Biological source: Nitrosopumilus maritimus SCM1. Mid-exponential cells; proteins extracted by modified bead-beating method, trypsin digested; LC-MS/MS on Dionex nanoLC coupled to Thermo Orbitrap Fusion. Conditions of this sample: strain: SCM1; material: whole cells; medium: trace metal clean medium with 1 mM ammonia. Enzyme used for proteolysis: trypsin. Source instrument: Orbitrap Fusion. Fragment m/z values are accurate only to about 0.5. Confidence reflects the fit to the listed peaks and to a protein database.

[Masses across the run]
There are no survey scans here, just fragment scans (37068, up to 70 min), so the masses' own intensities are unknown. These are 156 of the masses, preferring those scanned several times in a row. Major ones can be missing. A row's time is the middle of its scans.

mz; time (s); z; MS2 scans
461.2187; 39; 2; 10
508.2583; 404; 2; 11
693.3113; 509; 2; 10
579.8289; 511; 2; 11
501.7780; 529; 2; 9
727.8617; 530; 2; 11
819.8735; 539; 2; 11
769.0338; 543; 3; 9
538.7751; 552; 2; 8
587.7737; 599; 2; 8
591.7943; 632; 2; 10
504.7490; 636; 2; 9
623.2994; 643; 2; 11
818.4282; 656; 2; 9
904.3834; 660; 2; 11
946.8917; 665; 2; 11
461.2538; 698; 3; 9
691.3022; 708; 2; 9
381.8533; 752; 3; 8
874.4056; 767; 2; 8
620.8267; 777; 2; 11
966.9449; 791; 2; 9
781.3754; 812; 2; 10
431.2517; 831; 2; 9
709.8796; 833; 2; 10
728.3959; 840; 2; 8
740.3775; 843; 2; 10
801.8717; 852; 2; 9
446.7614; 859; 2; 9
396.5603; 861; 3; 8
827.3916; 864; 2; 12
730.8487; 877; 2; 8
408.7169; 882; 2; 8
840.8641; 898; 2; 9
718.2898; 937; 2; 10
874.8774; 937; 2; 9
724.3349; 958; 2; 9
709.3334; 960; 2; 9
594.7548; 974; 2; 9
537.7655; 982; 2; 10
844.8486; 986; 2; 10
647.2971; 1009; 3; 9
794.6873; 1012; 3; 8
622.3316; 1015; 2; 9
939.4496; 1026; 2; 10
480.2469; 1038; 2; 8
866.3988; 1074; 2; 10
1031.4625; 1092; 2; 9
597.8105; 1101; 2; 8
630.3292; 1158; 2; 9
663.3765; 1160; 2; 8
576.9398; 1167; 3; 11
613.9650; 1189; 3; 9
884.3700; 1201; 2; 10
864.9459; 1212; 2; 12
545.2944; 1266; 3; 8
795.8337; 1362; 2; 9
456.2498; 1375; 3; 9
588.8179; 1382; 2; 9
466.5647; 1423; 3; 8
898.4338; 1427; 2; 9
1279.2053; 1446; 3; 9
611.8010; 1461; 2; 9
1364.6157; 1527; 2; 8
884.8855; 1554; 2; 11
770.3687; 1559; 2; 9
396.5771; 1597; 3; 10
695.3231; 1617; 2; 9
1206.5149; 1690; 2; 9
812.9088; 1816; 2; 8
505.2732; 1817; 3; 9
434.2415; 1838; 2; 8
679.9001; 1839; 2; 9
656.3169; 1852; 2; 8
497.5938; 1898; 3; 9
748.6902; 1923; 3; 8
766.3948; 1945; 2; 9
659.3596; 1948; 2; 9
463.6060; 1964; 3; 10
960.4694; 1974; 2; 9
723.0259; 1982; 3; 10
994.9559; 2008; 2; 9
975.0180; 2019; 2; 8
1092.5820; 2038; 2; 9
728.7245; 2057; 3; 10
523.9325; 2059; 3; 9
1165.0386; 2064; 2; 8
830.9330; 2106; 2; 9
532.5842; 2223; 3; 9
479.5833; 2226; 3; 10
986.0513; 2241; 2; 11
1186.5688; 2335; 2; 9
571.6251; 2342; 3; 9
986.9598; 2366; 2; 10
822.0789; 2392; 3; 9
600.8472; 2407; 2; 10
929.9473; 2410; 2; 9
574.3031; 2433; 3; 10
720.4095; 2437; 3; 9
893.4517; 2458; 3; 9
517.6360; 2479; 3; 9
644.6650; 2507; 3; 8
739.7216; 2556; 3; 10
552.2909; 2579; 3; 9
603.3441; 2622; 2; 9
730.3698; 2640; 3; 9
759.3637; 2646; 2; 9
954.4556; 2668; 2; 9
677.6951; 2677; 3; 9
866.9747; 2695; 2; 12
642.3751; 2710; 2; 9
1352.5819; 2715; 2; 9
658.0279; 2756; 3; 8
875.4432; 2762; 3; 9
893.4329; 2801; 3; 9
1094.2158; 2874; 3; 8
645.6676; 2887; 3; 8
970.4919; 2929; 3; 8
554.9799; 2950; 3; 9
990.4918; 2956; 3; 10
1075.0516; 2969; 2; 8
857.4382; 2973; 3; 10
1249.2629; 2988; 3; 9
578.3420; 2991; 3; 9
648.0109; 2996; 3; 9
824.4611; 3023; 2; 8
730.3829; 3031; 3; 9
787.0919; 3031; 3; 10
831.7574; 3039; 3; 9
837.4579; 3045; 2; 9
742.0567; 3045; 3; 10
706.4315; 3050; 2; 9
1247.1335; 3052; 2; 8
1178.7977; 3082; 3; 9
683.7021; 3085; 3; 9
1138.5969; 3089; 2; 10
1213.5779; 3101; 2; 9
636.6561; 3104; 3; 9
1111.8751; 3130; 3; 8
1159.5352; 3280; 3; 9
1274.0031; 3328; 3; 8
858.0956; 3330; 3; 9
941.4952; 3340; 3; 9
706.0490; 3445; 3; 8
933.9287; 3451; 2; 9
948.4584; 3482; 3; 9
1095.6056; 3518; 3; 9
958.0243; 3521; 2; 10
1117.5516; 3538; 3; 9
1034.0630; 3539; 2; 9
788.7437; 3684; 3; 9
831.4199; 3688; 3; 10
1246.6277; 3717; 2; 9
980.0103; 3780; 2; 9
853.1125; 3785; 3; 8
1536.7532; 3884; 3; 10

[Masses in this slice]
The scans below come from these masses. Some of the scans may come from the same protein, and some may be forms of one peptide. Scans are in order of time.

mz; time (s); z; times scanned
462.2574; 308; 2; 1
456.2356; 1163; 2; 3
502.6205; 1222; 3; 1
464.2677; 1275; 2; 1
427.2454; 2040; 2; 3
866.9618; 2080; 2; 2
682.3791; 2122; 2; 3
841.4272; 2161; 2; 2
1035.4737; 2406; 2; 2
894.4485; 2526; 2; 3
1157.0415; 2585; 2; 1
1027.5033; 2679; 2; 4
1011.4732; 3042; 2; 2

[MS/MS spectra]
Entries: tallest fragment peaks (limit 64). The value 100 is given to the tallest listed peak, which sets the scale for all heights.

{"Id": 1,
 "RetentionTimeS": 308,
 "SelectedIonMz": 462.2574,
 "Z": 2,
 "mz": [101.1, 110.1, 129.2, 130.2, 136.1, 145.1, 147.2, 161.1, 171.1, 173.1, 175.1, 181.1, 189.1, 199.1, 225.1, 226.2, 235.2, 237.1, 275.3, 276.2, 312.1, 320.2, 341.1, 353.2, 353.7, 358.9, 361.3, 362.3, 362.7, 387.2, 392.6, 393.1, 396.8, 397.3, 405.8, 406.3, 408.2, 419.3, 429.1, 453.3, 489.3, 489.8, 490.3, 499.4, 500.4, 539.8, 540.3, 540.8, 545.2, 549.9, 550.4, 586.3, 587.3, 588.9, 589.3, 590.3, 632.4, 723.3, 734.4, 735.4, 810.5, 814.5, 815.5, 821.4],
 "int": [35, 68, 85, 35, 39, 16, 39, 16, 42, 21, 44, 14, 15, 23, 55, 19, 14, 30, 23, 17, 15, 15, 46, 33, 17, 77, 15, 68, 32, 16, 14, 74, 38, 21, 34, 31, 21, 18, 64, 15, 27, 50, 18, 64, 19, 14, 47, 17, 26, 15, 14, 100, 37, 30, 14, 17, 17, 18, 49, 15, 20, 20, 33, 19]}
Sequence: ISHSPNLR (prob. 99%)
Source protein: 2,5-diamino-6-(ribosylamino)-4(3H)-pyrimidinone 5'-phosphate reductase (Nmar_1612, A9A630)
Assignments: 175.1 = y1; 499.4 = y4; 586.3 = y5; 723.3 = y6; 362.3 = y6(2+); 810.5 = y7; 405.8 = y7(2+); 320.2 = b3-18; 173.1 = a2; 453.3 = prec-18(2+); 110.1 = H immonium; 500.4 = y4 13C; 587.3 = y5 13C

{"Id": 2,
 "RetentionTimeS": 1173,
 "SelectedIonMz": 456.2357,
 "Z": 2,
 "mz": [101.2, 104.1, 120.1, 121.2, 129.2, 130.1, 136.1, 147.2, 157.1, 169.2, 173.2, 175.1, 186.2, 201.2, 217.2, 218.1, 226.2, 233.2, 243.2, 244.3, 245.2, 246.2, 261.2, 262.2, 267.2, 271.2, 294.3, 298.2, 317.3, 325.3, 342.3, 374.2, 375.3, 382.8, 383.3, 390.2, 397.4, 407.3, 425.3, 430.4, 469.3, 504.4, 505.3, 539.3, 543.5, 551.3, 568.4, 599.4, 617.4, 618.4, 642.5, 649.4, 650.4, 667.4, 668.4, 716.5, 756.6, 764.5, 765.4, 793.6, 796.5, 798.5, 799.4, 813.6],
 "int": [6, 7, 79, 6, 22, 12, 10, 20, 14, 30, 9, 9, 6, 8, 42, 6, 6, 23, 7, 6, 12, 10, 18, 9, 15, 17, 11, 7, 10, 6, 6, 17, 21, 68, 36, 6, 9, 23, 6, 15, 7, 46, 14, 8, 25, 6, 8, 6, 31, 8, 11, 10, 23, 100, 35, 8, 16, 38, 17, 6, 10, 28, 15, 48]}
Sequence: FPYEISR (prob. 90%); or IFFENNK (prob. 5%)
The evidence is split between these peptides.
Assignments for the first candidate: 175.1 = y1; 262.2 = y2; 375.3 = y3; 504.4 = y4; 667.4 = y5; 764.5 = y6; 382.8 = y6(2+); 245.2 = b2; 650.4 = b5; 157.1 = y1-18; 649.4 = y5-18; 325.3 = y5-18(2+); 390.2 = b3-18; 217.2 = a2; 136.1 = Y immonium; 505.3 = y4 13C; 668.4 = y5 13C; 765.4 = y6 13C

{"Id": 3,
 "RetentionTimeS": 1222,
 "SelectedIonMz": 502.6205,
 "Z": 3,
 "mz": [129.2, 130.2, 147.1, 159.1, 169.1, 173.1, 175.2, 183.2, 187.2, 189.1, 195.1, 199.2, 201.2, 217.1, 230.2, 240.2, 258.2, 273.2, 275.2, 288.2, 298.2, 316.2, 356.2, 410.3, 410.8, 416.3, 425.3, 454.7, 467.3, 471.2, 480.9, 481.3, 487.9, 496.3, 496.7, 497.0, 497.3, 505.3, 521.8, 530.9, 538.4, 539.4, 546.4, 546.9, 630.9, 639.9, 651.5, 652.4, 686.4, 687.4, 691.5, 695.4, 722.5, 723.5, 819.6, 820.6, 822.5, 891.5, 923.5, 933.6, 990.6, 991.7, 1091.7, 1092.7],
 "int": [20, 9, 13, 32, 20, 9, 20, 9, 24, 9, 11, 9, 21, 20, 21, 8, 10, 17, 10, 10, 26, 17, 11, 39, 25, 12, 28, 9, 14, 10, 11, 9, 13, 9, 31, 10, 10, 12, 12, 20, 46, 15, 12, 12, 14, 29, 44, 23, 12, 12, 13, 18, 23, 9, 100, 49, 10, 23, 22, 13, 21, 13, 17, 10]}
Sequence: VSEVTGNPAIIHIR (prob. 99%)
Source protein: Uncharacterized protein (Nmar_1255, A9A1H2)
Assignments: 175.2 = y1; 288.2 = y2; 425.3 = y3; 538.4 = y4; 651.5 = y5; 722.5 = y6; 819.6 = y7; 410.3 = y7(2+); 933.6 = y8; 467.3 = y8(2+); 990.6 = y9; 1091.7 = y10; 546.4 = y10(2+); 187.2 = b2; 316.2 = b3; 687.4 = b7; 169.1 = b2-18; 298.2 = b3-18; 159.1 = a2; 496.7 = prec-18(3+); 539.4 = y4 13C; 652.4 = y5 13C; 723.5 = y6 13C; 820.6 = y7 13C; 991.7 = y9 13C; 1092.7 = y10 13C

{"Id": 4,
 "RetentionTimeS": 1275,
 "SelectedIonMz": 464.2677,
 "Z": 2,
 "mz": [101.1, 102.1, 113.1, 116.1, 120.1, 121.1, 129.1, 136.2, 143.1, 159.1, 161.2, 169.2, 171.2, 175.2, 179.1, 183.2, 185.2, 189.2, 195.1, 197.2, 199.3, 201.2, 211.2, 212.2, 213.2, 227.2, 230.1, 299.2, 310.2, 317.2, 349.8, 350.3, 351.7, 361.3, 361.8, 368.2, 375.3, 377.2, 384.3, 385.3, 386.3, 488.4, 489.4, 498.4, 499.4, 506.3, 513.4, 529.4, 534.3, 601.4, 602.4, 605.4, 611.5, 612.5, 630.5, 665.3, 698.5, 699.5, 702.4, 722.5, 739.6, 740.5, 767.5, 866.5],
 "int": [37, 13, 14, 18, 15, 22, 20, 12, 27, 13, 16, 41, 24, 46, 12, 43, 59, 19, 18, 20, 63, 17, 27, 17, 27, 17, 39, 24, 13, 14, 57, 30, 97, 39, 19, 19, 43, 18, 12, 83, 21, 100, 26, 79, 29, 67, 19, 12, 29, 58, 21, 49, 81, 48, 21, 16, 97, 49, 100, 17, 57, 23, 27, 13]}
Sequence: DNPLLTVR (prob. 99%)
Source protein: 2,5-diamino-6-(ribosylamino)-4(3H)-pyrimidinone 5'-phosphate reductase (Nmar_1612, A9A630)
Assignments: 175.2 = y1; 375.3 = y3; 488.4 = y4; 601.4 = y5; 698.5 = y6; 349.8 = y6(2+); 230.1 = b2; 213.2 = b2-17; 310.2 = b3-17; 299.2 = a3; 489.4 = y4 13C; 602.4 = y5 13C; 699.5 = y6 13C

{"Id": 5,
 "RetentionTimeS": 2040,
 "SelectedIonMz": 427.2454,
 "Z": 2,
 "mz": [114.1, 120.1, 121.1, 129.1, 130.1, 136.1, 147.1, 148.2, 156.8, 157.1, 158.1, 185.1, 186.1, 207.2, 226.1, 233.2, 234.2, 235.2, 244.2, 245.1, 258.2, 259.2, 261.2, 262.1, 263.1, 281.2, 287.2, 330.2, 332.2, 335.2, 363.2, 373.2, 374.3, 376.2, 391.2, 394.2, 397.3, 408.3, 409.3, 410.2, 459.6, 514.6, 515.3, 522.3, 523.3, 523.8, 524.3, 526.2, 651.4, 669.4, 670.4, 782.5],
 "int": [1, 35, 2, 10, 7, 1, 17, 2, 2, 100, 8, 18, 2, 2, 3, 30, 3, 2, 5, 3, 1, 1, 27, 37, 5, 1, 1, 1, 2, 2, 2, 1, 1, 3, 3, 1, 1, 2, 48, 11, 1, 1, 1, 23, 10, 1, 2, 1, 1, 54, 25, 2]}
Sequence: AIFLFDK (prob. 99%)
Source protein: tRNA-guanine(15) transglycosylase (tgtA, A9A4X8)
Assignments: 147.1 = y1; 262.1 = y2; 409.3 = y3; 522.3 = y4; 669.4 = y5; 185.1 = b2; 129.1 = y1-18; 244.2 = y2-18; 391.2 = y3-18; 157.1 = a2; 120.1 = F immonium; 410.2 = y3 13C; 523.3 = y4 13C; 670.4 = y5 13C

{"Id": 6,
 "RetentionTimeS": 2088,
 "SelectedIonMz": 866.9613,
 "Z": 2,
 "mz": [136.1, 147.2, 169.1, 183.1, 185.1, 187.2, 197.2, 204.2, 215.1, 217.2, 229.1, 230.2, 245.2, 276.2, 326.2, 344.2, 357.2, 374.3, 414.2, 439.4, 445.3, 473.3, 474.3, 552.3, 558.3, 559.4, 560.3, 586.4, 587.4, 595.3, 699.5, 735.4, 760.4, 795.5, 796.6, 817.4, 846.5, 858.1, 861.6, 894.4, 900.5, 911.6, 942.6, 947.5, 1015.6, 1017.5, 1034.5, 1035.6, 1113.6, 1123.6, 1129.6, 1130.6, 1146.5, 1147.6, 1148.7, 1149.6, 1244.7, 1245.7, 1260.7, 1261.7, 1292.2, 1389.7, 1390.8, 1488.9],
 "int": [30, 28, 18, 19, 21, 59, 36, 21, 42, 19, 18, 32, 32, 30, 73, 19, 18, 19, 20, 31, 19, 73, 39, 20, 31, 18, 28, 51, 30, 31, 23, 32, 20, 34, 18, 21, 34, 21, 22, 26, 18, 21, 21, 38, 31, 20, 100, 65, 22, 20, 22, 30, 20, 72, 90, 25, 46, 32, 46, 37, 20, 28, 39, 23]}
Sequence: FPVEIISTGNDSVNLK (prob. 99%)
Source protein: 2,5-diamino-6-(ribosylamino)-4(3H)-pyrimidinone 5'-phosphate reductase (Nmar_1612, A9A630)
Assignments: 147.2 = y1; 374.3 = y3; 560.3 = y5; 846.5 = y8; 947.5 = y9; 1034.5 = y10; 1147.6 = y11; 1260.7 = y12; 1389.7 = y13; 1488.9 = y14; 245.2 = b2; 344.2 = b3; 586.4 = b5; 699.5 = b6; 357.2 = y3-17; 1017.5 = y10-17; 1129.6 = y11-18; 1130.6 = y11-17; 326.2 = b3-18; 217.2 = a2; 445.3 = a4; 558.3 = a5; 473.3 = b4 or y4; 858.1 = prec-18(2+); 1035.6 = y10 13C; 1261.7 = y12 13C

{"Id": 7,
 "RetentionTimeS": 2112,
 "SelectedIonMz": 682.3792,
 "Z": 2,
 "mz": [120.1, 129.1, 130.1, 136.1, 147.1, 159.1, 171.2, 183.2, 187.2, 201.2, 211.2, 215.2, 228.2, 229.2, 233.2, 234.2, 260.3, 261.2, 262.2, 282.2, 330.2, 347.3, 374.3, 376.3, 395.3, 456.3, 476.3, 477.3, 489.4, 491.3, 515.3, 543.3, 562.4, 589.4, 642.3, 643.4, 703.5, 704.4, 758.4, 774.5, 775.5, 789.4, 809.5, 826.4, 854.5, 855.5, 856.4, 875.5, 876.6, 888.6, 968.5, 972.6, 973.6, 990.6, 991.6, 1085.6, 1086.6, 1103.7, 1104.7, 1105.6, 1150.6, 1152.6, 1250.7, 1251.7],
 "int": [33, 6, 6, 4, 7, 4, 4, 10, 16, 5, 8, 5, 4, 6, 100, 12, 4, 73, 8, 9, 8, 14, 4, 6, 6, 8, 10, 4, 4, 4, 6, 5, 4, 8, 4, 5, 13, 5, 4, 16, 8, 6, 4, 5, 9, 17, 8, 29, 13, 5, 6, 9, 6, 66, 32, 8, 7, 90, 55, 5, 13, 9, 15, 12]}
Sequence: IFLDTANLESIK (prob. 99%)
Source protein: Probable transaldolase (tal, A9A413)
Assignments: 147.1 = y1; 260.3 = y2; 347.3 = y3; 476.3 = y4; 589.4 = y5; 703.5 = y6; 774.5 = y7; 875.5 = y8; 990.6 = y9; 1103.7 = y10; 1250.7 = y11; 261.2 = b2; 374.3 = b3; 489.4 = b4; 775.5 = b7; 888.6 = b8; 129.1 = y1-18; 330.2 = y3-17; 972.6 = y9-18; 1085.6 = y10-18; 643.4 = b6-18; 758.4 = b7-17; 233.2 = a2; 562.4 = a5; 120.1 = F immonium; 477.3 = y4 13C; 704.4 = y6 13C; 876.6 = y8 13C; 991.6 = y9 13C; 1251.7 = y11 13C

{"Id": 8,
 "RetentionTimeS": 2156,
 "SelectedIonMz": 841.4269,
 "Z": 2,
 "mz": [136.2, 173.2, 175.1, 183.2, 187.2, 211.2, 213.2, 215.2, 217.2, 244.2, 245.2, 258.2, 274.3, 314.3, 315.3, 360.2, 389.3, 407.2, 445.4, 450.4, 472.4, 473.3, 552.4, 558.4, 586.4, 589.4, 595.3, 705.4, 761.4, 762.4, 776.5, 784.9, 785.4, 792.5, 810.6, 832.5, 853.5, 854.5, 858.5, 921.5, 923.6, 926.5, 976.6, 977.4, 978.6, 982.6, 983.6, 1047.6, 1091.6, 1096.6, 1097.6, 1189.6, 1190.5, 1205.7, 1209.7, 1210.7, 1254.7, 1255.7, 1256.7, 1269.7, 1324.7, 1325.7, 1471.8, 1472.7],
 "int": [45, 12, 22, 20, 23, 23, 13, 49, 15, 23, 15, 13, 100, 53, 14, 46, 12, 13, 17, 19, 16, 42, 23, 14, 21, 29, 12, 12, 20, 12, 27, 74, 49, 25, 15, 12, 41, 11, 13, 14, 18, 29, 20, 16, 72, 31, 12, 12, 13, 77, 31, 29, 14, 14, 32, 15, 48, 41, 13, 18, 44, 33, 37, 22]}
Sequence: IPFDINETTVYDVR (prob. 99%)
Source protein: Uncharacterized protein (Nmar_1255, A9A1H2)
Assignments: 175.1 = y1; 274.3 = y2; 389.3 = y3; 552.4 = y4; 853.5 = y7; 982.6 = y8; 1096.6 = y9; 1209.7 = y10; 1324.7 = y11; 1471.8 = y12; 784.9 = y13(2+); 211.2 = b2; 473.3 = b4; 586.4 = b5; 183.2 = a2; 445.4 = a4; 558.4 = a5; 832.5 = prec-18(2+); 136.2 = Y immonium; 854.5 = y7 13C; 983.6 = y8 13C; 1097.6 = y9 13C; 1210.7 = y10 13C; 1325.7 = y11 13C; 1472.7 = y12 13C

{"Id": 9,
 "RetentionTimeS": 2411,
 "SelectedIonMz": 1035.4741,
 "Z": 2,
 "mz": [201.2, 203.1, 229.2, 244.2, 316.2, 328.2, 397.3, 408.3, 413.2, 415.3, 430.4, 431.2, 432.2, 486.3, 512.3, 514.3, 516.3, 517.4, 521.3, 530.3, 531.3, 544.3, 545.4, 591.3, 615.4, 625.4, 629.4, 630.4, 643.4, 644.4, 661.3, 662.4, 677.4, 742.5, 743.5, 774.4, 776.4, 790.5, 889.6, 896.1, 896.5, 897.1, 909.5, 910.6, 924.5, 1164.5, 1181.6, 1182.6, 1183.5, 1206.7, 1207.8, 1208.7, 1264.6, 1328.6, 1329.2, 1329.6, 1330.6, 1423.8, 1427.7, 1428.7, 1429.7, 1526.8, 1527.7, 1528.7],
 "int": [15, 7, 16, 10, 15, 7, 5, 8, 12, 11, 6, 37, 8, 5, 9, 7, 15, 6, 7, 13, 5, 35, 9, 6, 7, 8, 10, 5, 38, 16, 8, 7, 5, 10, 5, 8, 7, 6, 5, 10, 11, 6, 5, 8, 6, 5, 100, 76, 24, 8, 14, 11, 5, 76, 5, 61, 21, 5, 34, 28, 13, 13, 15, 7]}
Sequence: DLSDIVVFPC(+57.02)NC(+57.02)EIC(+57.02)TK (prob. 99%)
Source protein: tRNA-guanine(15) transglycosylase (tgtA, A9A4X8)
Assignments: 408.3 = y3; 521.3 = y4; 924.5 = y7; 1181.6 = y9; 591.3 = y9(2+); 1328.6 = y10; 1427.7 = y11; 1526.8 = y12; 229.2 = b2; 316.2 = b3; 431.2 = b4; 544.3 = b5; 643.4 = b6; 742.5 = b7; 889.6 = b8; 1164.5 = y9-17; 413.2 = b4-18; 625.4 = b6-18; 201.2 = a2; 516.3 = a5; 615.4 = a6; 432.2 = b4 13C; 545.4 = b5 13C; 644.4 = b6 13C; 743.5 = b7 13C; 1182.6 = y9 13C; 1428.7 = y11 13C; 1527.7 = y12 13C

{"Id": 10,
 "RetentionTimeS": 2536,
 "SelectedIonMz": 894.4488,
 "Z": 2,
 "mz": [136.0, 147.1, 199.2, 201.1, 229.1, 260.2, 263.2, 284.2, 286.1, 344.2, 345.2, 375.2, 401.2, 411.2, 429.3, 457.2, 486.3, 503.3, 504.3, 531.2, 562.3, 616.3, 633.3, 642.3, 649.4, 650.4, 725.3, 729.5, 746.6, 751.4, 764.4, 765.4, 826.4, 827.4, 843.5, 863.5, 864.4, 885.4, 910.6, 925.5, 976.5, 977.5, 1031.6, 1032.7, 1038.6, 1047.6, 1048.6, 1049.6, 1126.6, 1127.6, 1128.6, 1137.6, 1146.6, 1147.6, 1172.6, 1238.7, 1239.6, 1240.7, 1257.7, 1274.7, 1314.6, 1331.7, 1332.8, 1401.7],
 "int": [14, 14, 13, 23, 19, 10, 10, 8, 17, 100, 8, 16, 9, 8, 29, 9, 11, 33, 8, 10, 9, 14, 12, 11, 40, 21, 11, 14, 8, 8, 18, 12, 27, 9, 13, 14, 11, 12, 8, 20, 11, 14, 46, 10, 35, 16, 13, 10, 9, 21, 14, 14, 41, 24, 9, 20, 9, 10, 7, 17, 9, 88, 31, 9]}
Sequence: LDDIGQDGMNLIQDIK (prob. 99%)
Source protein: Probable transaldolase (tal, A9A413)
Assignments: 147.1 = y1; 260.2 = y2; 375.2 = y3; 503.3 = y4; 616.3 = y5; 729.5 = y6; 843.5 = y7; 1031.6 = y9; 1146.6 = y10; 1274.7 = y11; 1331.7 = y12; 229.1 = b2; 344.2 = b3; 457.2 = b4; 642.3 = b6; 1172.6 = b11; 826.4 = y7-17; 1314.6 = y12-17; 201.1 = a2; 429.3 = a4; 486.3 = a5 or y4-17; 885.4 = prec-18(2+); 504.3 = y4 13C; 827.4 = y7-17 13C; 1032.7 = y9 13C; 1147.6 = y10 13C; 1332.8 = y12 13C

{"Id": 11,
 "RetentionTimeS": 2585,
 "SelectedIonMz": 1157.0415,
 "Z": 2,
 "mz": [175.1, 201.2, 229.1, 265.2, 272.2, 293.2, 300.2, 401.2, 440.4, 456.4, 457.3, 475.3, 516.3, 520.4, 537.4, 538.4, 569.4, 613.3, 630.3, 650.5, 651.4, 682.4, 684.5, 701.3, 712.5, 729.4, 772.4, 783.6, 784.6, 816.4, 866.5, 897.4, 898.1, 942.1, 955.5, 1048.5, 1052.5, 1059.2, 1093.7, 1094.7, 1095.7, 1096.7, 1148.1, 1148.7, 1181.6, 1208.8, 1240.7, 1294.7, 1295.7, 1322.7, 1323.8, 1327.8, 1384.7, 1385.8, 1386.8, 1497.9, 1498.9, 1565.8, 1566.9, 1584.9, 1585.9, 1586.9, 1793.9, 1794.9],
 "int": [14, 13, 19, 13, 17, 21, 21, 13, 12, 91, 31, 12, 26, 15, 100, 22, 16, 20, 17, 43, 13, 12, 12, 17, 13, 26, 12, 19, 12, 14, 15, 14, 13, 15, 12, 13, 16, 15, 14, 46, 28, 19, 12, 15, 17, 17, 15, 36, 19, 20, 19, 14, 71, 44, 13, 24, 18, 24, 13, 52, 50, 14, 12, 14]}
Sequence: YEINPMGTILESDDMETINK (prob. 90%)
Source protein: Thiamine-binding protein domain-containing protein (Nmar_0743, A9A4F0)
Assignments: 475.3 = y4; 1052.5 = y9; 1181.6 = y10; 1294.7 = y11; 1565.8 = y14; 783.6 = y14(2+); 1793.9 = y16; 897.4 = y16(2+); 293.2 = b2; 520.4 = b4; 265.2 = a2; 1148.1 = prec-18(2+); 1295.7 = y11 13C; 1566.9 = y14 13C; 1794.9 = y16 13C

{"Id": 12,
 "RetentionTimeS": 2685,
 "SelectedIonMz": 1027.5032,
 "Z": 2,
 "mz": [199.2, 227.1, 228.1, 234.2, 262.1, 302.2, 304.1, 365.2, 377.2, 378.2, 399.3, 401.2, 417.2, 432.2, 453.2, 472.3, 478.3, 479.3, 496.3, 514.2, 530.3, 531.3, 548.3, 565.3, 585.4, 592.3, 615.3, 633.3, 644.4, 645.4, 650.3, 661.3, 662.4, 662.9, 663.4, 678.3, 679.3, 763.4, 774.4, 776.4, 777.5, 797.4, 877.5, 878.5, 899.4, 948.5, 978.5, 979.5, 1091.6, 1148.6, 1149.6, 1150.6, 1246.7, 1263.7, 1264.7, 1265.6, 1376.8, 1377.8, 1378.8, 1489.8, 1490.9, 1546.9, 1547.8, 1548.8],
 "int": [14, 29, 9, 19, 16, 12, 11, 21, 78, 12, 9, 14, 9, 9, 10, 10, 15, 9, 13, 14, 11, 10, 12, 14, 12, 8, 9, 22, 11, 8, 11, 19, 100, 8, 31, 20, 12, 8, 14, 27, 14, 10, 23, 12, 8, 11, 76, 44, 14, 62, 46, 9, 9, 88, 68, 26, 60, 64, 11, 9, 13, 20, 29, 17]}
Sequence: FNDMGLLDGITTNPSLMSK (prob. 99%)
Source protein: Probable transaldolase (tal, A9A413)
Assignments: 365.2 = y3; 478.3 = y4; 662.4 = y6; 776.4 = y7; 877.5 = y8; 978.5 = y9; 1091.6 = y10; 1148.6 = y11; 1263.7 = y12; 1376.8 = y13; 1489.8 = y14; 1546.9 = y15; 262.1 = b2; 377.2 = b3; 678.3 = b6; 644.4 = y6-18; 1246.7 = y12-17; 548.3 = b5-17; 661.3 = b6-17; 774.4 = b7-17; 650.3 = a6; 763.4 = a7; 234.2 = y2 or a2; 565.3 = b5 or y5; 378.2 = b3 13C; 679.3 = b6 13C; 777.5 = y7 13C; 979.5 = y9 13C; 1149.6 = y11 13C; 1264.7 = y12 13C; 1377.8 = y13 13C

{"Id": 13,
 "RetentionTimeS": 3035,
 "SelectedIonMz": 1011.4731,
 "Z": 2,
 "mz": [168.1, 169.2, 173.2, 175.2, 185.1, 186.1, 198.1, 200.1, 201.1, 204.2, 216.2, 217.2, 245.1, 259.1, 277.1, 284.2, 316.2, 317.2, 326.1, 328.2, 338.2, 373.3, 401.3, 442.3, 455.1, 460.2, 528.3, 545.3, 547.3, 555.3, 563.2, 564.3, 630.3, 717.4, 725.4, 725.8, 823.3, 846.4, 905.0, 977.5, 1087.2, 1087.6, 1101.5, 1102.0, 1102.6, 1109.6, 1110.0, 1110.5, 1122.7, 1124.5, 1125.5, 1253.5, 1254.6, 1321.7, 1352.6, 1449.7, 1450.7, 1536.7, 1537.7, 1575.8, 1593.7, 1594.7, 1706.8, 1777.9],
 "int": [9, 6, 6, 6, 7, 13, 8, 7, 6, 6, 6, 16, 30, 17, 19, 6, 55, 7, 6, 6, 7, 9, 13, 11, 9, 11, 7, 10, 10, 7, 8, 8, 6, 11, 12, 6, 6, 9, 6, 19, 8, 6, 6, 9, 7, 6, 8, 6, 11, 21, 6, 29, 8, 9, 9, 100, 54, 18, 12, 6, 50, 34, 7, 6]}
Sequence: MLALGSPVEFMESYEYR (prob. 99%)
Source protein: tRNA-guanine(15) transglycosylase (tgtA, A9A4X8)
Assignments: 175.2 = y1; 338.2 = y2; 630.3 = y4; 717.4 = y5; 846.4 = y6; 977.5 = y7; 1124.5 = y8; 563.2 = y8(2+); 1253.5 = y9; 1352.6 = y10; 1449.7 = y11; 725.4 = y11(2+); 1536.7 = y12; 1593.7 = y13; 1706.8 = y14; 1777.9 = y15; 245.1 = b2; 316.2 = b3; 1575.8 = y13-18; 555.3 = b6-18; 217.2 = a2; 401.3 = a4; 545.3 = a6; 1125.5 = y8 13C; 1254.6 = y9 13C; 1450.7 = y11 13C; 1594.7 = y13 13C

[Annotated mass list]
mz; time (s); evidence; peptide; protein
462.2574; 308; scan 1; ISHSPNLR; 2,5-diamino-6-(ribosylamino)-4(3H)-pyrimidinone 5'-phosphate reductase (A9A630)
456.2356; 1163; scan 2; FPYEISR; -
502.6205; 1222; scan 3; VSEVTGNPAIIHIR; Uncharacterized protein (A9A1H2)
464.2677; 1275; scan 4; DNPLLTVR; 2,5-diamino-6-(ribosylamino)-4(3H)-pyrimidinone 5'-phosphate reductase (A9A630)
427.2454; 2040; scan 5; AIFLFDK; tgtA
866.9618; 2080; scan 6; FPVEIISTGNDSVNLK; 2,5-diamino-6-(ribosylamino)-4(3H)-pyrimidinone 5'-phosphate reductase (A9A630)
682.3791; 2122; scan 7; IFLDTANLESIK; tal
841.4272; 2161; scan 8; IPFDINETTVYDVR; Uncharacterized protein (A9A1H2)
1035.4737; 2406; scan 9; DLSDIVVFPC(+57.02)NC(+57.02)EIC(+57.02)TK; tgtA
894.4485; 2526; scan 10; LDDIGQDGMNLIQDIK; tal
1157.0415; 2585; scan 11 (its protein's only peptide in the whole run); YEINPMGTILESDDMETINK; Thiamine-binding protein domain-containing protein (A9A4F0) (rests on one peptide)
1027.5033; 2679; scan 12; FNDMGLLDGITTNPSLMSK; tal
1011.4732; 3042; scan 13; MLALGSPVEFMESYEYR; tgtA

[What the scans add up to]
- Scans 1, 4 and 6: 3 peptides of 2,5-diamino-6-(ribosylamino)-4(3H)-pyrimidinone 5'-phosphate reductase (Nmar_1612, A9A630). These scans cover residues 58-65, 117-132 and 193-200 of its 218 residues.
- Scans 3 and 8: 2 peptides of Uncharacterized protein (Nmar_1255, A9A1H2). These scans cover residues 49-62 and 161-174 of its 219 residues.
- Scans 5, 9 and 13: 3 peptides of tRNA-guanine(15) transglycosylase (tgtA, A9A4X8). These scans cover residues 188-204, 267-283 and 364-370 of its 507 residues.
- Scans 7, 10 and 12: 3 peptides of Probable transaldolase (tal, A9A413). These scans cover residues 3-14, 16-34 and 133-148 of its 222 residues.